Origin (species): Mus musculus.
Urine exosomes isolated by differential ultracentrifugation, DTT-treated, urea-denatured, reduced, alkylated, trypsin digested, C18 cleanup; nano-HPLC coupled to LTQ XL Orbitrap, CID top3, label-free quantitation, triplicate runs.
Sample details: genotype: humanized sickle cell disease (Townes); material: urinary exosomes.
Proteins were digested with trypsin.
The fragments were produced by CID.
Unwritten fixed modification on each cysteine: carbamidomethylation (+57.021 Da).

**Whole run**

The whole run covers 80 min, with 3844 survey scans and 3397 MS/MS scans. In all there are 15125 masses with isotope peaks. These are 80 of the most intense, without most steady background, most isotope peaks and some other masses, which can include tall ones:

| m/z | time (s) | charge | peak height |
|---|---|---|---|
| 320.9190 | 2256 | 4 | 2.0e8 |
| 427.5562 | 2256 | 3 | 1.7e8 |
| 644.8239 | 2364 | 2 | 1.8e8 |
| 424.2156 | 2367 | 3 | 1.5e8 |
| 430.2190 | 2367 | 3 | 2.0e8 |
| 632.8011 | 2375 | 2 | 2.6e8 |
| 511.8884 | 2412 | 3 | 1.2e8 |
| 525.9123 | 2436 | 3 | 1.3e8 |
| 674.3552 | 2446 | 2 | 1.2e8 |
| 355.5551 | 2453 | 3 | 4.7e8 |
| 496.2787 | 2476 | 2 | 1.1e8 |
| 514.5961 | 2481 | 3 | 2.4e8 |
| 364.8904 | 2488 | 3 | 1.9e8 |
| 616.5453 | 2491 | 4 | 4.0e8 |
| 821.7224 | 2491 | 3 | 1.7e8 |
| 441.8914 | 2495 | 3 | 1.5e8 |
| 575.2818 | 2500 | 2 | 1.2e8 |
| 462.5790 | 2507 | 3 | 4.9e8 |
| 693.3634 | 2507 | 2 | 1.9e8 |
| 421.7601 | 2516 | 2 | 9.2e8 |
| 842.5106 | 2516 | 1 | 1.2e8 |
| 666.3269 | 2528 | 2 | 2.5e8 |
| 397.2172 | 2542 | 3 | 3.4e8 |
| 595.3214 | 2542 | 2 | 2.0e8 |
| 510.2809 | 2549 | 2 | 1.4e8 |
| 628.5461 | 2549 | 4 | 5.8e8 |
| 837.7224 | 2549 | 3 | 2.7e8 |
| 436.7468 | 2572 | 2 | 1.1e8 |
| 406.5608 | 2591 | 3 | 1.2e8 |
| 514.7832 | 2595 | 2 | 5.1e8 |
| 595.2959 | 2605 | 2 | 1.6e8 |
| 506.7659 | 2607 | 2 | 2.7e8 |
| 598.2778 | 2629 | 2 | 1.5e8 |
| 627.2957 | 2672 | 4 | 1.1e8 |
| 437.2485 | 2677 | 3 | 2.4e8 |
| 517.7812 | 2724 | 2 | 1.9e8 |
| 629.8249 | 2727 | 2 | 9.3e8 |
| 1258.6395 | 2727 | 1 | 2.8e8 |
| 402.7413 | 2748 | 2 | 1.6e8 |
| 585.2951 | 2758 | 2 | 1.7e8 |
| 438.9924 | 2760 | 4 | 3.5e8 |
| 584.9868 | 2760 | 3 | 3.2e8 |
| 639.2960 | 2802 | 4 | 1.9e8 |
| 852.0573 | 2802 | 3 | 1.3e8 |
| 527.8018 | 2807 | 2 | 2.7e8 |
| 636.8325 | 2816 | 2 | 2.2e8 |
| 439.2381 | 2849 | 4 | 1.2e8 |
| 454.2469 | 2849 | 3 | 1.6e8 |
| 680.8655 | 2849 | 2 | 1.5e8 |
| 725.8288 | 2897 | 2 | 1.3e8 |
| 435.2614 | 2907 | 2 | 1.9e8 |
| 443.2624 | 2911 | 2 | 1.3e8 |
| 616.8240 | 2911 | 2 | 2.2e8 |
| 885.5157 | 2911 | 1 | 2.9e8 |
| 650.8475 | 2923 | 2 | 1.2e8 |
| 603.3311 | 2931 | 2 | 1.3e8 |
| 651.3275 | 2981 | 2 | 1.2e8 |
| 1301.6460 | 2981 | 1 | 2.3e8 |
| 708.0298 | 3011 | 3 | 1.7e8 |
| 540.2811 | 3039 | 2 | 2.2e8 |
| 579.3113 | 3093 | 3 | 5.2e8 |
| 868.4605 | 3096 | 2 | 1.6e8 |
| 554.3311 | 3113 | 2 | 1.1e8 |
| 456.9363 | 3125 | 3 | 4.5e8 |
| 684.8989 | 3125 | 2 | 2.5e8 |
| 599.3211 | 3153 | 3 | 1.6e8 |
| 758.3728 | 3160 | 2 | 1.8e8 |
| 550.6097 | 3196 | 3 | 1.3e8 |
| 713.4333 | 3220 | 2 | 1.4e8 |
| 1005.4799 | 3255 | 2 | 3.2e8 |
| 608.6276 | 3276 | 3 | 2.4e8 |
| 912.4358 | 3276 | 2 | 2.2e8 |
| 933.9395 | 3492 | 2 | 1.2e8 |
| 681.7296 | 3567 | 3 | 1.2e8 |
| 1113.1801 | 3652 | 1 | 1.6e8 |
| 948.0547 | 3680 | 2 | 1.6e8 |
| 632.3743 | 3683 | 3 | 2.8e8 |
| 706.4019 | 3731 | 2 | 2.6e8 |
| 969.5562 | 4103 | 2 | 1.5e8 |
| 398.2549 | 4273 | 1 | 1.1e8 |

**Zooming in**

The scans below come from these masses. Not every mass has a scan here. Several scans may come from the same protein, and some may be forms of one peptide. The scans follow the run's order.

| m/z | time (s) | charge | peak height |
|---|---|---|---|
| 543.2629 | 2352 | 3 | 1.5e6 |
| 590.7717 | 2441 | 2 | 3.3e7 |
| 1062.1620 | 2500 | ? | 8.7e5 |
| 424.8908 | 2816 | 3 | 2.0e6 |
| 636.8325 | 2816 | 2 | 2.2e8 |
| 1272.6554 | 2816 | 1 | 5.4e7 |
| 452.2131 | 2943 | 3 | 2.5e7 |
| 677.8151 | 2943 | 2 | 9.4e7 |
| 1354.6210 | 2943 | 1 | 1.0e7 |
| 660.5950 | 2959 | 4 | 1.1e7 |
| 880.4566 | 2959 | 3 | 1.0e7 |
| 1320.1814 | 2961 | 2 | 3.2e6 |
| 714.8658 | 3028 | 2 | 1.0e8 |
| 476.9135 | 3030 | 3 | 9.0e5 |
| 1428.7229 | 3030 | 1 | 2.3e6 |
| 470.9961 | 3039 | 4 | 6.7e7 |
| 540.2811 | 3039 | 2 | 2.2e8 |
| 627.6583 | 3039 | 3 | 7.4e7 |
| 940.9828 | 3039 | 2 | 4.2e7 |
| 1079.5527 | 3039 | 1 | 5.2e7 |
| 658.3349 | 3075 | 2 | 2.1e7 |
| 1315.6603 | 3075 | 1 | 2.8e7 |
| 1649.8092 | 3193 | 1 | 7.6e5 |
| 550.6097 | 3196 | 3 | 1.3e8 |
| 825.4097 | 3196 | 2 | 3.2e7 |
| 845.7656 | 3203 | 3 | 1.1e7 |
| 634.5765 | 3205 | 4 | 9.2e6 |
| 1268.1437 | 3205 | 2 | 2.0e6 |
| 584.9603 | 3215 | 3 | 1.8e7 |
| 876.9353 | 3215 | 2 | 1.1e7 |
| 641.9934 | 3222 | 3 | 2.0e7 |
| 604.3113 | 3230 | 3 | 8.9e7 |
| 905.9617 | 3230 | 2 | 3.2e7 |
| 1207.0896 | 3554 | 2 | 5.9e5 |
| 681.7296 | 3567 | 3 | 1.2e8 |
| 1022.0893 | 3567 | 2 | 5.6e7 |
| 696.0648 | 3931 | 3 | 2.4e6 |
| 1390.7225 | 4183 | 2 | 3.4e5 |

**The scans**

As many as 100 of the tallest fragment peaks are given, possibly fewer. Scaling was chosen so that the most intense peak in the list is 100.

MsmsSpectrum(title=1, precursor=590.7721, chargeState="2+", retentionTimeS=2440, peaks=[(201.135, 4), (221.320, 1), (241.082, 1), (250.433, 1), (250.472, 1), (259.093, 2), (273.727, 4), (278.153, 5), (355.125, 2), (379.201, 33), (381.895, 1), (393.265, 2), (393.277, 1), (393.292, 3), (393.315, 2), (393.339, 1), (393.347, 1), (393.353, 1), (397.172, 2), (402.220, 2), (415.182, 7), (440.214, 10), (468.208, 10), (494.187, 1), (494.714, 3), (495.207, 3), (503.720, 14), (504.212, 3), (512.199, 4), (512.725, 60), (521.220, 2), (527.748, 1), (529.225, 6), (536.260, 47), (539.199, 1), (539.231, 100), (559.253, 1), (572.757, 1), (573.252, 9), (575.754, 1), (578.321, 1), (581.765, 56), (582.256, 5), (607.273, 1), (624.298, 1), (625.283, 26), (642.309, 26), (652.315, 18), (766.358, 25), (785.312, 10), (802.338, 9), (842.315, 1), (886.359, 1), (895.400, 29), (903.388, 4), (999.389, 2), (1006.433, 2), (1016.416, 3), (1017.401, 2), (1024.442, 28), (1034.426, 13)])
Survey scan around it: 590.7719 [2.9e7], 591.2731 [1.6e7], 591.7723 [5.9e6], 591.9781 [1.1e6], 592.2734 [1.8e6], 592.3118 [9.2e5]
Candidates, best first: not identified

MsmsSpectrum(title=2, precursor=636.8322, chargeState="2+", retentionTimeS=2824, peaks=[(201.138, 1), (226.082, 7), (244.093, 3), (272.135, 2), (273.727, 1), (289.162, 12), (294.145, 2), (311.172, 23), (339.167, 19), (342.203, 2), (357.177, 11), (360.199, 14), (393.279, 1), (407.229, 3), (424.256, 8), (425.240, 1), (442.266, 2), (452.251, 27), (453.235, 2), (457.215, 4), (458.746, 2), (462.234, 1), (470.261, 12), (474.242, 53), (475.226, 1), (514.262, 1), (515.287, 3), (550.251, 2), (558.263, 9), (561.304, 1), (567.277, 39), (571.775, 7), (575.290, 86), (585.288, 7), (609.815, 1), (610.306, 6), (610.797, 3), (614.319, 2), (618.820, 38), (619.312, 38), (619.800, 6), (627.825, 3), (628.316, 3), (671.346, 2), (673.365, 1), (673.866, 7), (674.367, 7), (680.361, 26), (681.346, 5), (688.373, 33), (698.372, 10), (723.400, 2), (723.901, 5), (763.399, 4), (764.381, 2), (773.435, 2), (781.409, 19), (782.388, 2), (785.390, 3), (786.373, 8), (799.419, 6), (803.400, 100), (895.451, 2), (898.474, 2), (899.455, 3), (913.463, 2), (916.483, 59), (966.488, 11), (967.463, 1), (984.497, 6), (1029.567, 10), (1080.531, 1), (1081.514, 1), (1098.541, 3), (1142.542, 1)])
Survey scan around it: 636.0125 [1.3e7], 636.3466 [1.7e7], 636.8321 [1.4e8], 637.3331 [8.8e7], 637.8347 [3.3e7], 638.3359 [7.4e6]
Candidates, best first:
  ENIIDLTNANR - high, 99%
Source protein: Major urinary protein 20 (Mup20, Q5FW60)
Peak assignments:
- 226.082: b2-H2O
- 244.093: b2
- 272.135: y2-NH3
- 289.162: y2
- 339.167: b3-H2O
- 342.203: int(IID)
- 357.177: b3
- 360.199: y3
- 442.266: a4
- 452.251: b4-H2O
- 453.235: b4-NH3
- 457.215: y4-NH3
- 458.746: y8++
- 470.261: b4
- 474.242: y4
- 515.287: y9++
- 558.263: y5-NH3
- 567.277: b5-H2O
- 575.290: y5
- 585.288: b5
- 627.825: parent-H2O++
- 628.316: parent-NH3++
- 671.346: y6-NH3
- 680.361: b6-H2O
- 681.346: b6-NH3
- 688.373: y6
- 698.372: b6
- 781.409: b7-H2O
- 782.388: b7-NH3
- 785.390: y7-H2O
- 786.373: y7-NH3
- 799.419: b7
- 803.400: y7
- 895.451: b8-H2O
- 898.474: y8-H2O
- 899.455: y8-NH3
- 913.463: b8
- 916.483: y8
- 966.488: b9-H2O
- 984.497: b9
- 1029.567: y9
- 1080.531: b10-H2O
- 1081.514: b10-NH3
- 1098.541: b10

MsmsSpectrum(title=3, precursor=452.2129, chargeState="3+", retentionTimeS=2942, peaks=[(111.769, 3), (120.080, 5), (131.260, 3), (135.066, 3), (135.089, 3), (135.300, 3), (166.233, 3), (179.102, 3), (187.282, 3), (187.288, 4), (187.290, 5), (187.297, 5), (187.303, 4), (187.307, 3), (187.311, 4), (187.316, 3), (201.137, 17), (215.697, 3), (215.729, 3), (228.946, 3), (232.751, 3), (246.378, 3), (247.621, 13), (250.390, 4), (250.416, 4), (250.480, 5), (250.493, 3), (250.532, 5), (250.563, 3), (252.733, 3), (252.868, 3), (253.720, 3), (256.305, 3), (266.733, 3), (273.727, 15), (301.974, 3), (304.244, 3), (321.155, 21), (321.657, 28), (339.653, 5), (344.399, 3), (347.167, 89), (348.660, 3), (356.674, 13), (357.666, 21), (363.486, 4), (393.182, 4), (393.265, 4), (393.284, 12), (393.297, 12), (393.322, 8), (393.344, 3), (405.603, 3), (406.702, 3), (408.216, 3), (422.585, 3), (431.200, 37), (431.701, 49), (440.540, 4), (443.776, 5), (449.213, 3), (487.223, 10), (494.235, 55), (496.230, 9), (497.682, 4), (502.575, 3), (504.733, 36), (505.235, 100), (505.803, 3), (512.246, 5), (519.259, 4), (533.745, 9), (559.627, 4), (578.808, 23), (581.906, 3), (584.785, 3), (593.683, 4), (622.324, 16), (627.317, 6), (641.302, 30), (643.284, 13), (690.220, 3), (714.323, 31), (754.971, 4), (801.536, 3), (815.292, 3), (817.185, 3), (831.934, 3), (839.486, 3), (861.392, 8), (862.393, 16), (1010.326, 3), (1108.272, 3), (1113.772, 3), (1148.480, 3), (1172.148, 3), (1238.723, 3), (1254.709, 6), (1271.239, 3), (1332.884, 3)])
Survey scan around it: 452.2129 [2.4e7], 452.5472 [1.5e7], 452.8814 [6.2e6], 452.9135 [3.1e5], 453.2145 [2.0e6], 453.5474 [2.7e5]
Candidates, best first:
  HSLSSMAFFGDR - fairly high, 90%
Source protein: Pro-epidermal growth factor (Egf, P01132)
Peak assignments:
- 120.080: imm. F
- 247.621: y4++
- 321.155: y5++
- 347.167: y3
- 348.660: b7-H2O++
- 356.674: y6++
- 357.666: b7++
- 431.200: b8++
- 494.235: y4
- 504.733: b9++
- 512.246: b5
- 641.302: y5
- 643.284: b6
- 714.323: b7
- 861.392: b8

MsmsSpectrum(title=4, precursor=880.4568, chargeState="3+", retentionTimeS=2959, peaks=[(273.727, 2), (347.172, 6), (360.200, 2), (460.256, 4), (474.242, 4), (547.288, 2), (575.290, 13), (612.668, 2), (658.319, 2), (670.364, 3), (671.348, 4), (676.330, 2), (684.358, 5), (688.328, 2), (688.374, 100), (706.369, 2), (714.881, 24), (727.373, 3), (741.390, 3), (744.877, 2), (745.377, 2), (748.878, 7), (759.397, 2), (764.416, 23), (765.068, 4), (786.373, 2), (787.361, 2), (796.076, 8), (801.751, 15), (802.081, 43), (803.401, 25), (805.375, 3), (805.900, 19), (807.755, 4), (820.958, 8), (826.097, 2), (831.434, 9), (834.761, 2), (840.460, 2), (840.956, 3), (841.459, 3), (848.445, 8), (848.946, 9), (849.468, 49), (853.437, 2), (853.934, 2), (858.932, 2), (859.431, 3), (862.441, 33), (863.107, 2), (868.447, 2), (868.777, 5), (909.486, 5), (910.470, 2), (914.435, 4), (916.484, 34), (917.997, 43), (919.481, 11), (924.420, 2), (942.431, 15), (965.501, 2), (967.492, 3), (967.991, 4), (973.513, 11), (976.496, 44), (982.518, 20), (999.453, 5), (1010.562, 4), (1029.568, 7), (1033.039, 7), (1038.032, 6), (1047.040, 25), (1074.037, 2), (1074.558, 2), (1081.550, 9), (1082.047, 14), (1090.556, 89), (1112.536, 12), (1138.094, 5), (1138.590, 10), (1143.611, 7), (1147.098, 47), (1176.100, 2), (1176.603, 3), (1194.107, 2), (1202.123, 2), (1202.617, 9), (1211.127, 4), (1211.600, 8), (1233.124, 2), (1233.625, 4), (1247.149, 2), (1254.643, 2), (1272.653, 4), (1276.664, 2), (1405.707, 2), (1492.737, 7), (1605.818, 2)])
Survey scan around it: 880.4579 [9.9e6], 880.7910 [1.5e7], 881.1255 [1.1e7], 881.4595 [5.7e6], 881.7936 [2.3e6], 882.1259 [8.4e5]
Relative to scan 2, the neutral mass is about 1366.70 Da heavier. The peaks in common include scan 2's y3, y4, y5, y6, y7, y8 and y9.
Candidates, best first:
  FAQLSEEHGIVRENIIDLTNANR - high, 99%
Source protein: Major urinary protein 20 (Mup20, Q5FW60)
Peak assignments:
- 347.172: b3
- 360.200: y3
- 460.256: b4
- 474.242: y4
- 547.288: b5
- 575.290: y5
- 658.319: b6-H2O
- 670.364: y6-H2O
- 671.348: y6-NH3
- 676.330: b6
- 684.358: b12++
- 688.374: y6
- 706.369: y12-NH3++
- 714.881: y12++
- 748.878: b13++
- 764.416: y13++
- 765.068: y20+++
- 786.373: y7-NH3
- 787.361: b7-H2O
- 803.401: y7
- 805.375: b7
- 805.900: b14++
- 807.755: y21+++
- 820.958: y14++
- 831.434: y22+++
- 840.460: y15-H2O++
- 840.956: y15-NH3++
- 841.459: y15-NH3++ isotope
- 849.468: y15++
- 853.437: b15-H2O++
- 853.934: b15-NH3++
- 862.441: b15++
- 909.486: y16-NH3++
- 910.470: b16-NH3++
- 914.435: a8
- 916.484: y8
- 917.997: y16++
- 924.420: b8-H2O
- 942.431: b8
- 967.492: b17-H2O++
- 967.991: b17-NH3++
- 973.513: y17-H2O++
- 976.496: b17++
- 982.518: y17++
- 999.453: b9
- 1029.568: y9
- 1033.039: b18++
- 1038.032: y18-H2O++
- 1047.040: y18++
- 1074.558: b19-H2O++
- 1081.550: y19-H2O++
- 1082.047: y19-NH3++
- 1090.556: y19++
- 1112.536: b10
- 1138.094: y20-H2O++
- 1138.590: y20-NH3++
- 1143.611: y10
- 1147.098: y20++
- 1176.100: b21++
- 1176.603: b21++ isotope
- 1202.123: y21-H2O++
- 1202.617: y21-NH3++
- 1211.127: y21++
- 1211.600: b11
- 1233.124: b22++
- 1233.625: b22++ isotope
- 1254.643: y11-H2O
- 1272.653: y11

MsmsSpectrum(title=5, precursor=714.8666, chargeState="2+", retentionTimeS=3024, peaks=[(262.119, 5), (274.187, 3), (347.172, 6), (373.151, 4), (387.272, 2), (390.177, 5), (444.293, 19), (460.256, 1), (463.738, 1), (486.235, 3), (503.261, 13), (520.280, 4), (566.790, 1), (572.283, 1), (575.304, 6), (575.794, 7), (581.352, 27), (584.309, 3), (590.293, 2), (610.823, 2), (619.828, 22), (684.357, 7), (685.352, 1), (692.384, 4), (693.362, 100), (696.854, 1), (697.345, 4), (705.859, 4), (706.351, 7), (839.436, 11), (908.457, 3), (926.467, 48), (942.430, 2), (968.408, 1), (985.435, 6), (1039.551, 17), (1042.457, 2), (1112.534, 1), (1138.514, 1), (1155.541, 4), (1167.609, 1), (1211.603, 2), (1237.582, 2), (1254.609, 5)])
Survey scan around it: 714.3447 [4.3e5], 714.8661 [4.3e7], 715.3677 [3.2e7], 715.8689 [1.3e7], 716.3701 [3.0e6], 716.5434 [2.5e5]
Candidates, best first:
  [Carbamyl]-FAQLSEEHGIVR - fairly high, 85%
Source protein: Major urinary protein 20 (Mup20, Q5FW60)
Peak assignments:
- 262.119: b2
- 274.187: y2
- 373.151: b3-NH3
- 387.272: y3
- 390.177: b3
- 444.293: y4
- 463.738: y8++
- 486.235: b4-NH3
- 503.261: b4
- 520.280: y9++
- 572.283: b5-H2O
- 575.304: y10-H2O++
- 575.794: y10-NH3++
- 581.352: y5
- 584.309: y10++
- 590.293: b5
- 610.823: y11-H2O++
- 619.828: y11++
- 692.384: y6-H2O
- 693.362: y6-NH3
- 705.859: parent-H2O++
- 706.351: parent-NH3++
- 839.436: y7
- 908.457: y8-H2O
- 926.467: y8
- 968.408: b8-NH3
- 985.435: b8
- 1039.551: y9
- 1042.457: b9
- 1138.514: b10-NH3
- 1155.541: b10
- 1167.609: y10
- 1237.582: b11-NH3
- 1254.609: b11

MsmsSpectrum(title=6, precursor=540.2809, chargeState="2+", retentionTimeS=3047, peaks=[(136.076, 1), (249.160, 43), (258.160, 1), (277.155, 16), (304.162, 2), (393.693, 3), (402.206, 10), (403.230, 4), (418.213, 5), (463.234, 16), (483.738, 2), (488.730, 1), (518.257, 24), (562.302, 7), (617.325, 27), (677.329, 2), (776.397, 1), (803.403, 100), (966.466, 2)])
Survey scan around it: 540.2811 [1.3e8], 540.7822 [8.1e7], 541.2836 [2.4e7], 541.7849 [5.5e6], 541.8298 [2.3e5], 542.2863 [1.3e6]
Candidates, best first:
  LYWVDVER - high, 99%
Source protein: Pro-epidermal growth factor (Egf, P01132)
Peak assignments:
- 136.076: imm. Y
- 249.160: a2
- 277.155: b2
- 304.162: y2
- 393.693: y6-NH3++
- 402.206: y6++
- 403.230: y3
- 463.234: b3
- 483.738: y7++
- 518.257: y4
- 562.302: b4
- 617.325: y5
- 677.329: b5
- 776.397: b6
- 803.403: y6
- 966.466: y7

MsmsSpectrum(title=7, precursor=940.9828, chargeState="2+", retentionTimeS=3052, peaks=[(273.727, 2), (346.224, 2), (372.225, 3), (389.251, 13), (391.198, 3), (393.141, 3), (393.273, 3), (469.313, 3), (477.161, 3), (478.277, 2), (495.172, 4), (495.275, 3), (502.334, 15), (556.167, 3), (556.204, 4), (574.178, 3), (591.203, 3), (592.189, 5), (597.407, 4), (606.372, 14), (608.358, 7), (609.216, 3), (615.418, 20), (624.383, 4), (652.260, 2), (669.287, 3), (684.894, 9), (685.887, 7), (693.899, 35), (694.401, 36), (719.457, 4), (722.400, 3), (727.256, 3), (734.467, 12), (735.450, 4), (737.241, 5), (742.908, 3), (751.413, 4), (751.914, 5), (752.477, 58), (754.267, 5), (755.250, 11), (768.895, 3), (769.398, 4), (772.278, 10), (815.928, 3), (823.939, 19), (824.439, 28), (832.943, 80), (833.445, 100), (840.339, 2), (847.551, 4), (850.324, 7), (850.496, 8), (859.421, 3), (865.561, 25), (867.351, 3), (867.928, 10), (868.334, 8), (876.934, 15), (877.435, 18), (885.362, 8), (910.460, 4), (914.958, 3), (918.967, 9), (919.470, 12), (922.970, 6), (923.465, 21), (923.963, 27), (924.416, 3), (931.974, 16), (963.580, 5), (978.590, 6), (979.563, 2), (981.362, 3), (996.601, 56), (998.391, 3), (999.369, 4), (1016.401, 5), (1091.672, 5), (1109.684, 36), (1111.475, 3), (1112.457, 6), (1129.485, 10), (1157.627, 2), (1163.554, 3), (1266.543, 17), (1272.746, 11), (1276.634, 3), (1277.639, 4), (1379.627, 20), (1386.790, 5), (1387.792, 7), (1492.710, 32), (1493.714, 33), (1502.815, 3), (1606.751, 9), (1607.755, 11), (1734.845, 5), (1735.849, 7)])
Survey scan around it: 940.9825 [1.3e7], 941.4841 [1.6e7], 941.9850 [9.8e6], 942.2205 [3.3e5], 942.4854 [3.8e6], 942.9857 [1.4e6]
Candidates, best first:
  TDYDNYIMIHLINKK - high, 99%
Source protein: Major urinary protein 20 (Mup20, Q5FW60) (or a close relative)
Peak assignments:
- 372.225: y3-NH3
- 389.251: y3
- 391.198: int(NYI)
- 393.141: int(YDN)
- 469.313: int(LINK)
- 477.161: b4-H2O
- 478.277: int(HLIN)
- 495.172: b4
- 495.275: int(IMIH)
- 502.334: y4
- 556.204: int(YDNY)
- 591.203: b5-H2O
- 592.189: b5-NH3
- 609.216: b5
- 615.418: y5
- 693.899: y11++
- 694.401: y11++ isotope
- 735.450: y6-NH3
- 751.413: y12++
- 751.914: y12++ isotope
- 752.477: y6
- 754.267: b6-H2O
- 755.250: b6-NH3
- 772.278: b6
- 823.939: y13-H2O++
- 824.439: y13-H2O++ isotope
- 832.943: y13++
- 833.445: y13++ isotope
- 859.421: b14-NH3++
- 865.561: y7
- 867.351: b7-H2O
- 867.928: b14++
- 868.334: b7-NH3
- 885.362: b7
- 931.974: parent-H2O++
- 996.601: y8
- 998.391: b8-H2O
- 999.369: b8-NH3
- 1016.401: b8
- 1109.684: y9
- 1111.475: b9-H2O
- 1112.457: b9-NH3
- 1129.485: b9
- 1266.543: b10
- 1272.746: y10
- 1379.627: b11
- 1386.790: y11
- 1387.792: y11 isotope
- 1492.710: b12
- 1493.714: b12 isotope
- 1606.751: b13
- 1607.755: b13 isotope
- 1734.845: b14
- 1735.849: b14 isotope

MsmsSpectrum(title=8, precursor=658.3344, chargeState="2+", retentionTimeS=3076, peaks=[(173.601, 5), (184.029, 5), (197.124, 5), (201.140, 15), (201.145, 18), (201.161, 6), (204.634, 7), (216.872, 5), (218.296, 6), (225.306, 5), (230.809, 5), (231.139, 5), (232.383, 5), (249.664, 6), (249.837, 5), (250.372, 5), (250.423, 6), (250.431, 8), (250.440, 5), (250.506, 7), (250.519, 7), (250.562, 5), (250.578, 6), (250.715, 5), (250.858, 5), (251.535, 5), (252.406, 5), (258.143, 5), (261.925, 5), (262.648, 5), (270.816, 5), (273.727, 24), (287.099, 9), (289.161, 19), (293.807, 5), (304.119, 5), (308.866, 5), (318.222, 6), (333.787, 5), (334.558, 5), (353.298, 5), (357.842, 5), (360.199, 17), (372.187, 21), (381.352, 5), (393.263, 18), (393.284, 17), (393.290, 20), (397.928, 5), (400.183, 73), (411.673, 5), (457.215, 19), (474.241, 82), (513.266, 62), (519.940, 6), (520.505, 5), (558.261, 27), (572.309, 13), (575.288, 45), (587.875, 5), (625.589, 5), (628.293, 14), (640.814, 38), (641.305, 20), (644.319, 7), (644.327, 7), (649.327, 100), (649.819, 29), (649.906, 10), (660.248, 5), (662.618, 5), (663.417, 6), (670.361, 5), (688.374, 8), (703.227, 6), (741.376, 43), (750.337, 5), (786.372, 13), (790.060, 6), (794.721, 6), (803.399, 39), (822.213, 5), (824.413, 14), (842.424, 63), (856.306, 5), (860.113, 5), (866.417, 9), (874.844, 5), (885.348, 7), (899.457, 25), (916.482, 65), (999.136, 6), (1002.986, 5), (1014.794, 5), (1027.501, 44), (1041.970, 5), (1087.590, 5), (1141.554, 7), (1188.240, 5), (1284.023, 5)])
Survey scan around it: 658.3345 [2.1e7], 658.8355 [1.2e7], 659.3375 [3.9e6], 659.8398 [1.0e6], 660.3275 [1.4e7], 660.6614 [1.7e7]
Compared with scan 2, this peptide measures about 43.00 Da heavier. The peaks in common include scan 2's y2, y3, y4, y5, y6, y7 and y8. Moved by the same mass: that scan's b2 to 287.099, b3 to 400.183, b4 to 513.266, b5 to 628.293, b6 to 741.376.
Candidates, best first:
  [Carbamyl]-ENIIDLTNANR - fairly high, 90%
Source protein: Major urinary protein 20 (Mup20, Q5FW60)
Peak assignments:
- 287.099: b2
- 289.161: y2
- 360.199: y3
- 372.187: a3
- 400.183: b3
- 457.215: y4-NH3
- 474.241: y4
- 513.266: b4
- 558.261: y5-NH3
- 572.309: y10++
- 575.288: y5
- 628.293: b5
- 649.327: parent-H2O++
- 649.819: parent-NH3++
- 670.361: y6-H2O
- 688.374: y6
- 741.376: b6
- 786.372: y7-NH3
- 803.399: y7
- 824.413: b7-H2O
- 842.424: b7
- 899.457: y8-NH3
- 916.482: y8
- 1027.501: b9
- 1141.554: b10

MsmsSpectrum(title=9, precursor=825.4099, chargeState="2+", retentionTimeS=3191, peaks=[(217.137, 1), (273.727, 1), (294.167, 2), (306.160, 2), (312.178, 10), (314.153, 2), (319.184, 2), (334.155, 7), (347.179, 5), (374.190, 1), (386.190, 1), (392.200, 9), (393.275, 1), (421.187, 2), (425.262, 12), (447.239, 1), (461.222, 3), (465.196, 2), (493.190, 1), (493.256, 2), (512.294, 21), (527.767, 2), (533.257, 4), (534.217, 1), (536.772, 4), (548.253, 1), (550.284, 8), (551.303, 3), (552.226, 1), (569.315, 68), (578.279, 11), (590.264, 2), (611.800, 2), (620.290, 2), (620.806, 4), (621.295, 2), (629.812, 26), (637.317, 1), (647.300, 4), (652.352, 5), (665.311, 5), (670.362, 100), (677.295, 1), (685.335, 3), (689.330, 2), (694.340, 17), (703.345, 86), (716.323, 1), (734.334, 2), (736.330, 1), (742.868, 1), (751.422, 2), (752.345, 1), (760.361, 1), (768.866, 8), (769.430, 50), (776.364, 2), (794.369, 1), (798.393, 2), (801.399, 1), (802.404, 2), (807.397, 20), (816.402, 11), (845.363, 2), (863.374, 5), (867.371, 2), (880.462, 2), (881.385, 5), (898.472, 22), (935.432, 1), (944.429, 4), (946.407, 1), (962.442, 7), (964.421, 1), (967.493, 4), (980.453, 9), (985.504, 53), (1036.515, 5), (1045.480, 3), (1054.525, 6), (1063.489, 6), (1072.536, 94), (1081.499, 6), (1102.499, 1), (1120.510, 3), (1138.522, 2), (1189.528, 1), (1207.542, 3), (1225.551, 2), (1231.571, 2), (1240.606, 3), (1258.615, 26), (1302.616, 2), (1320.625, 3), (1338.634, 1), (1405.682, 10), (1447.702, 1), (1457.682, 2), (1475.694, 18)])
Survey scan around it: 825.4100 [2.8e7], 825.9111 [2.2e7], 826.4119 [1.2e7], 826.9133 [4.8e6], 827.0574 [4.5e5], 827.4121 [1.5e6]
Candidates, best first:
  LMFWSSEVTGSLHR - high, 99%
Source protein: Pro-epidermal growth factor (Egf, P01132)
Peak assignments:
- 217.137: a2
- 294.167: y2-H2O
- 306.160: int(FW-CO)
- 312.178: y2
- 334.155: int(FW)
- 374.190: b3-H2O
- 392.200: b3
- 421.187: int(FWS)
- 425.262: y3
- 465.196: int(MFW)
- 493.256: y9++
- 512.294: y4
- 527.767: y10-H2O++
- 536.772: y10++
- 550.284: a4
- 551.303: y5-H2O
- 552.226: int(MFWS)
- 569.315: y5
- 578.279: b4
- 620.806: y11-H2O++
- 621.295: y11-NH3++
- 629.812: y11++
- 637.317: a5
- 647.300: b5-H2O
- 652.352: y6-H2O
- 665.311: b5
- 670.362: y6
- 694.340: y12-H2O++
- 703.345: y12++
- 734.334: b6-H2O
- 751.422: y7-H2O
- 752.345: b6
- 768.866: y13++
- 769.430: y7
- 816.402: parent-H2O++
- 863.374: b7-H2O
- 880.462: y8-H2O
- 881.385: b7
- 898.472: y8
- 962.442: b8-H2O
- 967.493: y9-H2O
- 980.453: b8
- 985.504: y9
- 1054.525: y10-H2O
- 1063.489: b9-H2O
- 1072.536: y10
- 1081.499: b9
- 1120.510: b10-H2O
- 1138.522: b10
- 1207.542: b11-H2O
- 1225.551: b11
- 1240.606: y11-H2O
- 1258.615: y11
- 1320.625: b12-H2O
- 1338.634: b12
- 1405.682: y12
- 1447.702: a13
- 1457.682: b13-H2O
- 1475.694: b13

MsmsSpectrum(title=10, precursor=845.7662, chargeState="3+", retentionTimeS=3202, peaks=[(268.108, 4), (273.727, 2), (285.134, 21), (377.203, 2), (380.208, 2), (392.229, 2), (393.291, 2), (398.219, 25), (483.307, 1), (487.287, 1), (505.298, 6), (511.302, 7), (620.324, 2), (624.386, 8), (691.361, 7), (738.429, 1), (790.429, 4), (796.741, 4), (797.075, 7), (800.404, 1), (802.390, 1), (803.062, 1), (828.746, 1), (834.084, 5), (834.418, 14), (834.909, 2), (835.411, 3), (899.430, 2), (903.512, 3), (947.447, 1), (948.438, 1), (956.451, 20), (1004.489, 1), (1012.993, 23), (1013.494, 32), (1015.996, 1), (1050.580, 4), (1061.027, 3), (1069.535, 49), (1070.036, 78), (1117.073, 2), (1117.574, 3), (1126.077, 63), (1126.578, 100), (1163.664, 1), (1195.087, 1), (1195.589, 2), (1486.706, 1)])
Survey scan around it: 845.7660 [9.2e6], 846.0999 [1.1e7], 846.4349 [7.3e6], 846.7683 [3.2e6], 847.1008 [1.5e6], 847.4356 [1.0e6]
Candidates, best first:
  FHIIINEECSEIFLVADKTEK - high, 99%
Source protein: Major urinary protein 20 (Mup20, Q5FW60)
Peak assignments:
- 285.134: b2
- 377.203: y3
- 380.208: b3-H2O
- 398.219: b3
- 483.307: a4
- 487.287: y4-H2O
- 505.298: y4
- 511.302: b4
- 620.324: y5
- 624.386: b5
- 691.361: y6
- 738.429: b6
- 790.429: y7
- 796.741: y20+++
- 797.075: y20+++ isotope
- 834.909: y14++
- 835.411: y14++ isotope
- 899.430: y15++
- 903.512: y8
- 947.447: y16-H2O++
- 956.451: y16++
- 1004.489: y17-NH3++
- 1012.993: y17++
- 1013.494: y17++ isotope
- 1015.996: b17++
- 1050.580: y9
- 1061.027: y18-NH3++
- 1069.535: y18++
- 1070.036: y18++ isotope
- 1117.073: y19-H2O++
- 1117.574: y19-NH3++
- 1126.077: y19++
- 1126.578: y19++ isotope
- 1163.664: y10
- 1195.087: b20++
- 1195.589: b20++ isotope

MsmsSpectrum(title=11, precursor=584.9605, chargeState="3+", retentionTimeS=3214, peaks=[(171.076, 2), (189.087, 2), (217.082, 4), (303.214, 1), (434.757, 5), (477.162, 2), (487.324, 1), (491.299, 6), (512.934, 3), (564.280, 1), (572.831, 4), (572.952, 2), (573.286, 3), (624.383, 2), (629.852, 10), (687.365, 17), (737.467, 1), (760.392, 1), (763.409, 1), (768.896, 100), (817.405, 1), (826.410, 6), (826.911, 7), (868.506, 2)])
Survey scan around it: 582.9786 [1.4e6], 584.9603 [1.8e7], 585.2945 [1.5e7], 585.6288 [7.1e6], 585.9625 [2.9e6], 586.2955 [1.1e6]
Relative to scan 7, the neutral mass is about 128.09 Da lighter. Moved by the same mass, divided by the ion's charge: that scan's y5 to 487.324 (y4 here), y6 to 624.383 (y5 here), y7 to 737.467 (y6 here), y8 to 868.506 (y7 here), y11++ to 629.852 (y10++ here).
Candidates, best first:
  TDYDNYIMIHLINK - high, 99%
Source protein: Major urinary protein 20 (Mup20, Q5FW60) (or a close relative)
Peak assignments:
- 189.087: a2
- 217.082: b2
- 434.757: y7++
- 477.162: b4-H2O
- 487.324: y4
- 491.299: y8++
- 512.934: y12+++
- 572.831: y9++
- 624.383: y5
- 629.852: y10++
- 687.365: y11++
- 737.467: y6
- 768.896: y12++
- 817.405: y13-H2O++
- 826.410: y13++
- 826.911: y13++ isotope
- 868.506: y7

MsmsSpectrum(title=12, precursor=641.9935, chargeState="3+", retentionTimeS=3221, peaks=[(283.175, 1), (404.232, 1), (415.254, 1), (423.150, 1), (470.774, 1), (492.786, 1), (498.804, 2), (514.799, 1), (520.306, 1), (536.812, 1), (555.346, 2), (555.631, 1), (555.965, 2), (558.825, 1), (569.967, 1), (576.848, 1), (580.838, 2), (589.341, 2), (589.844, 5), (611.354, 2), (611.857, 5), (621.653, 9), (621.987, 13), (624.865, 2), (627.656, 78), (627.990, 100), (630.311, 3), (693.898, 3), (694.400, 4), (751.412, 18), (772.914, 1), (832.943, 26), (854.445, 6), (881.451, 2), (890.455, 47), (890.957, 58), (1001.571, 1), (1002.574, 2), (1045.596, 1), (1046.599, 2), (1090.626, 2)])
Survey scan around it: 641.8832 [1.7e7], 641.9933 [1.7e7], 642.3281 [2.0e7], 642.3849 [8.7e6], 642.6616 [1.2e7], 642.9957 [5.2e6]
Candidates, best first: unknown

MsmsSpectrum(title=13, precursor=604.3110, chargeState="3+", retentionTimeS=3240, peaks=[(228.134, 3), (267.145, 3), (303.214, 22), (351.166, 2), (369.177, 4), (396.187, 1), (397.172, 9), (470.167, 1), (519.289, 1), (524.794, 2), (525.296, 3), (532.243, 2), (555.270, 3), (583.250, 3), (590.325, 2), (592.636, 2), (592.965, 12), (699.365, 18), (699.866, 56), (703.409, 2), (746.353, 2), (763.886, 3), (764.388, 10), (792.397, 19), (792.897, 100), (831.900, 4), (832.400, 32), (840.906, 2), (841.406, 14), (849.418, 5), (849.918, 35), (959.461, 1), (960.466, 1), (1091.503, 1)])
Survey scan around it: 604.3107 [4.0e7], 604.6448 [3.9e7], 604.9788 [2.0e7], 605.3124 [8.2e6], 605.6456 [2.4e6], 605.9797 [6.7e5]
Candidates, best first:
  INGEWYTIMLATDKR - high, 99%
Source protein: Major urinary protein 20 (Mup20, Q5FW60)
Peak assignments:
- 228.134: b2
- 267.145: b3-H2O
- 303.214: y2
- 396.187: b4-H2O
- 397.172: b4-NH3
- 519.289: y4
- 524.794: y9++
- 525.296: y9++ isotope
- 583.250: b5-NH3
- 590.325: y5
- 699.365: y11++
- 703.409: y6
- 763.886: y12++
- 792.397: y13++
- 840.906: y14-NH3++
- 849.418: y14++
- 959.461: b8-H2O
- 960.466: b8-H2O isotope

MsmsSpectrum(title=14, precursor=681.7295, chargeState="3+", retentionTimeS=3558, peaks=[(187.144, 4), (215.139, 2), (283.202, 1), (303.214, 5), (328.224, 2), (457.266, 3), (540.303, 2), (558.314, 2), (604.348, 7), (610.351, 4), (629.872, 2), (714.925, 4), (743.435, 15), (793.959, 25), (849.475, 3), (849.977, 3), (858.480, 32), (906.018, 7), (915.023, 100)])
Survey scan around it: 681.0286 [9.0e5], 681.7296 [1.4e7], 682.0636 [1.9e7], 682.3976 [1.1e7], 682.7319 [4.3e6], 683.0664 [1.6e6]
Candidates, best first:
  TLLETGGISVLTLDVLDKR - fairly high, 90%
Source protein: Pro-epidermal growth factor (Egf, P01132)
Peak assignments:
- 187.144: a2
- 215.139: b2
- 303.214: y2
- 328.224: b3
- 457.266: b4
- 540.303: b5-H2O
- 558.314: b5
- 610.351: y17+++
- 629.872: y11++
- 714.925: y13++
- 743.435: y14++
- 793.959: y15++
- 849.475: y16-H2O++
- 849.977: y16-H2O++ isotope
- 858.480: y16++
- 906.018: y17-H2O++
- 915.023: y17++

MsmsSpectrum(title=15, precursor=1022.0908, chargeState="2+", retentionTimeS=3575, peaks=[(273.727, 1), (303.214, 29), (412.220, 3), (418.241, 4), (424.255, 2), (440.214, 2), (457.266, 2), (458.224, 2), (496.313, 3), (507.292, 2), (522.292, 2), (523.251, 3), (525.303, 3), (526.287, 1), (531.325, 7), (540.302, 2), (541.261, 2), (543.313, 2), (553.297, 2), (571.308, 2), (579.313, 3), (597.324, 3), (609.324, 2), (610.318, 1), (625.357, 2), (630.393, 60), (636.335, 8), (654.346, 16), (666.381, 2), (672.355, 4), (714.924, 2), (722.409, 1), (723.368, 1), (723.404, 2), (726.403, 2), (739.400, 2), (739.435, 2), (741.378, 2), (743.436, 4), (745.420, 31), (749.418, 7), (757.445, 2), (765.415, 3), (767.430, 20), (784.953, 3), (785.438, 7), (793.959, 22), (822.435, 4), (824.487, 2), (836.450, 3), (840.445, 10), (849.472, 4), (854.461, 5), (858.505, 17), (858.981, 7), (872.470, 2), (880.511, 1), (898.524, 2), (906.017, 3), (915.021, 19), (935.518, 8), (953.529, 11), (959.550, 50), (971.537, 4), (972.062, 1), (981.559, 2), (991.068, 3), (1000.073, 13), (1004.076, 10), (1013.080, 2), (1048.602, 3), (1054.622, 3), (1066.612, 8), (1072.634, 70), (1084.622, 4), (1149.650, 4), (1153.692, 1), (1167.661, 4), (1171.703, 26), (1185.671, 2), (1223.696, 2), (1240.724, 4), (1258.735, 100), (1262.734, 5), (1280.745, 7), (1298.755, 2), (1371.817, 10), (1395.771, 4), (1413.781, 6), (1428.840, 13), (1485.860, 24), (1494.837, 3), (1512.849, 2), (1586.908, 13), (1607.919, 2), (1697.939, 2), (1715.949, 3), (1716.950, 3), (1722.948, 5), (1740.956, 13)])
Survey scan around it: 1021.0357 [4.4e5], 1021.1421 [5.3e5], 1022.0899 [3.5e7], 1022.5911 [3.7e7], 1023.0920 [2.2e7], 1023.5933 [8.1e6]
Same neutral mass as scan 14, in a different charge state and at about the same time. The peaks in common include scan 14's b4, y2, y13++, y14++, y15++ and y17++.
Candidates, best first:
  TLLETGGISVLTLDVLDKR - high, 99%
Source protein: Pro-epidermal growth factor (Egf, P01132)
Peak assignments:
- 303.214: y2
- 418.241: y3
- 457.266: b4
- 531.325: y4
- 540.302: b5-H2O
- 597.324: b6-H2O
- 630.393: y5
- 654.346: b7-H2O
- 672.355: b7
- 714.924: y13++
- 743.436: y14++
- 745.420: y6
- 757.445: a8
- 767.430: b8-H2O
- 784.953: y15-H2O++
- 785.438: b8
- 793.959: y15++
- 849.472: y16-H2O++
- 854.461: b9-H2O
- 858.505: y7
- 872.470: b9
- 906.017: y17-H2O++
- 915.021: y17++
- 953.529: b10-H2O
- 959.550: y8
- 971.537: b10
- 1013.080: parent-H2O++
- 1054.622: y9-H2O
- 1066.612: b11-H2O
- 1072.634: y9
- 1084.622: b11
- 1153.692: y10-H2O
- 1167.661: b12-H2O
- 1171.703: y10
- 1185.671: b12
- 1240.724: y11-H2O
- 1258.735: y11
- 1280.745: b13-H2O
- 1298.755: b13
- 1371.817: y12
- 1395.771: b14-H2O
- 1413.781: b14
- 1428.840: y13
- 1485.860: y14
- 1494.837: b15-H2O
- 1512.849: b15
- 1586.908: y15
- 1607.919: b16-H2O
- 1697.939: y16-H2O
- 1715.949: y16
- 1716.950: y16 isotope
- 1722.948: b17-H2O
- 1740.956: b17

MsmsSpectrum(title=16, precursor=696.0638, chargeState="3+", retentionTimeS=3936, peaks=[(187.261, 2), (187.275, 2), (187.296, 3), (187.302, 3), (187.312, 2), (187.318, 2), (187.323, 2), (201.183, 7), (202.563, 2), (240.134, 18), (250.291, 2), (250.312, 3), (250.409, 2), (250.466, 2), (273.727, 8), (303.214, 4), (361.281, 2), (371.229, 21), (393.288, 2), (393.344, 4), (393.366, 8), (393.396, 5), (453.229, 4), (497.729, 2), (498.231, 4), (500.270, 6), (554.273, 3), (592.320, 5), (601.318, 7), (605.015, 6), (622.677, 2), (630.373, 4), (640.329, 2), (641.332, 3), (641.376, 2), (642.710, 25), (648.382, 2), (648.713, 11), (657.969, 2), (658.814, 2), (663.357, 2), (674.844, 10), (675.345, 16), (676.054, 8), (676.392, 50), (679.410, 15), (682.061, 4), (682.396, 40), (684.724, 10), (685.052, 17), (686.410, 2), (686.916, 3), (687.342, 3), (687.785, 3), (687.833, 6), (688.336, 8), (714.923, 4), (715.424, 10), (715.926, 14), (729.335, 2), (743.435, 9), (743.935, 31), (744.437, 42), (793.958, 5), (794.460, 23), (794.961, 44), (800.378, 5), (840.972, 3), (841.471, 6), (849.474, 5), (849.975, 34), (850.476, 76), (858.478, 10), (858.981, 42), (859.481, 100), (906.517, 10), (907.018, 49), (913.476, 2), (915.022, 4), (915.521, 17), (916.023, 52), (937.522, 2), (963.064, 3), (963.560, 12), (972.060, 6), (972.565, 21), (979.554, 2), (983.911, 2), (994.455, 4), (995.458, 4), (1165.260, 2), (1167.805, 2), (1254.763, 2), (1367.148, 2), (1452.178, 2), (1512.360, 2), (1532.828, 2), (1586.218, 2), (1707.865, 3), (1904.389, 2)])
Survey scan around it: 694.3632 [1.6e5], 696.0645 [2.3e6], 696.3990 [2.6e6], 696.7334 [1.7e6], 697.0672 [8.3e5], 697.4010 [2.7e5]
Candidates, best first:
  [Carbamyl]-TLLETGGISVLTLDVLDKR - low, 40%
Source protein: Pro-epidermal growth factor (Egf, P01132), if the peptide is right
Peak assignments:
- 240.134: b2-H2O
- 303.214: y2
- 371.229: b3
- 500.270: b4
- 601.318: b5
- 640.329: b6-H2O
- 686.410: y12++
- 686.916: y12++ isotope
- 714.923: y13++
- 743.435: y14++
- 793.958: y15++
- 841.471: y7-NH3
- 849.474: y16-H2O++
- 858.478: y16++
- 915.022: y17++

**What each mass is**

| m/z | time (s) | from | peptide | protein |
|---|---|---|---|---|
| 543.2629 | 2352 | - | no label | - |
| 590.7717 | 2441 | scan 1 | no label | - |
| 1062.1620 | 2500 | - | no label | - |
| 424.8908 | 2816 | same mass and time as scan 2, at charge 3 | ENIIDLTNANR | Mup20 |
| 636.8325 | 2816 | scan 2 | ENIIDLTNANR | Mup20 |
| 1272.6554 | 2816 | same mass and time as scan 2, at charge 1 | ENIIDLTNANR | Mup20 |
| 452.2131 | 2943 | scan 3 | HSLSSMAFFGDR | Egf |
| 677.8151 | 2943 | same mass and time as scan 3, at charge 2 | HSLSSMAFFGDR | Egf |
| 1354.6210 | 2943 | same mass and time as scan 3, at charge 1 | HSLSSMAFFGDR | Egf |
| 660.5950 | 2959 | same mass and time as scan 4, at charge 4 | FAQLSEEHGIVRENIIDLTNANR | Mup20 |
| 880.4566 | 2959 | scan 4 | FAQLSEEHGIVRENIIDLTNANR | Mup20 |
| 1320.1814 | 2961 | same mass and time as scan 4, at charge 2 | FAQLSEEHGIVRENIIDLTNANR | Mup20 |
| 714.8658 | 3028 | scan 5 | [Carbamyl]-FAQLSEEHGIVR | Mup20 |
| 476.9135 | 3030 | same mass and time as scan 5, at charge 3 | [Carbamyl]-FAQLSEEHGIVR | Mup20 |
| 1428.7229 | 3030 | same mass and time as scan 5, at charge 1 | [Carbamyl]-FAQLSEEHGIVR | Mup20 |
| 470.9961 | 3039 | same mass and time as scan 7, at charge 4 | TDYDNYIMIHLINKK | Mup20 (or a close relative) |
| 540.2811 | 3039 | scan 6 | LYWVDVER | Egf |
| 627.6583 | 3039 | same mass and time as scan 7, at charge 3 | TDYDNYIMIHLINKK | Mup20 (or a close relative) |
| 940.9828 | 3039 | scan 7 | TDYDNYIMIHLINKK | Mup20 (or a close relative) |
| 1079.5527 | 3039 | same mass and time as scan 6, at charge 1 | LYWVDVER | Egf |
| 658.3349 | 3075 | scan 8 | [Carbamyl]-ENIIDLTNANR | Mup20 |
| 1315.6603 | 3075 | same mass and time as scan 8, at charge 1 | [Carbamyl]-ENIIDLTNANR | Mup20 |
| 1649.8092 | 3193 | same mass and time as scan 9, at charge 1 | LMFWSSEVTGSLHR | Egf |
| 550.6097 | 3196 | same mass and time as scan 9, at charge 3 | LMFWSSEVTGSLHR | Egf |
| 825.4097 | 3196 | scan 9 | LMFWSSEVTGSLHR | Egf |
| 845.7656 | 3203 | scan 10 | FHIIINEECSEIFLVADKTEK | Mup20 |
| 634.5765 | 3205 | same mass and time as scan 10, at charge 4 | FHIIINEECSEIFLVADKTEK | Mup20 |
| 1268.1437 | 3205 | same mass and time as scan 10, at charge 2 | FHIIINEECSEIFLVADKTEK | Mup20 |
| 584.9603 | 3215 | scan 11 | TDYDNYIMIHLINK | Mup20 (or a close relative) |
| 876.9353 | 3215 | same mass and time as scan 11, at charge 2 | TDYDNYIMIHLINK | Mup20 (or a close relative) |
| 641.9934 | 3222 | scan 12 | no label | - |
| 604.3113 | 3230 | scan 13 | INGEWYTIMLATDKR | Mup20 |
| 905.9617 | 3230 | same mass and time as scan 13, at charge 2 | INGEWYTIMLATDKR | Mup20 |
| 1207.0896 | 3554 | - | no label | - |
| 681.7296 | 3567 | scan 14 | TLLETGGISVLTLDVLDKR | Egf |
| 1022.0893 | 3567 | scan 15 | TLLETGGISVLTLDVLDKR | Egf |
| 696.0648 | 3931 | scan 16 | [Carbamyl]-TLLETGGISVLTLDVLDKR (only a guess) | Egf, if the peptide is right |
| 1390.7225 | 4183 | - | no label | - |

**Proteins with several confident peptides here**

- Scans 2, 4, 5, 7, 8, 10, 11 and 13: 7 peptides of Major urinary protein 20 (Mup20, Q5FW60). These scans cover residues 34-48, 75-95, 114-128 and 153-175 of its 181 residues. 2 of the peptides could also come from a close relative.
- Scans 3, 6, 9, 14 and 15: 4 peptides of Pro-epidermal growth factor (Egf, P01132). These scans cover residues 95-102, 178-191, 201-219 and 253-264 of its 1217 residues. Scan 16 may belong here too.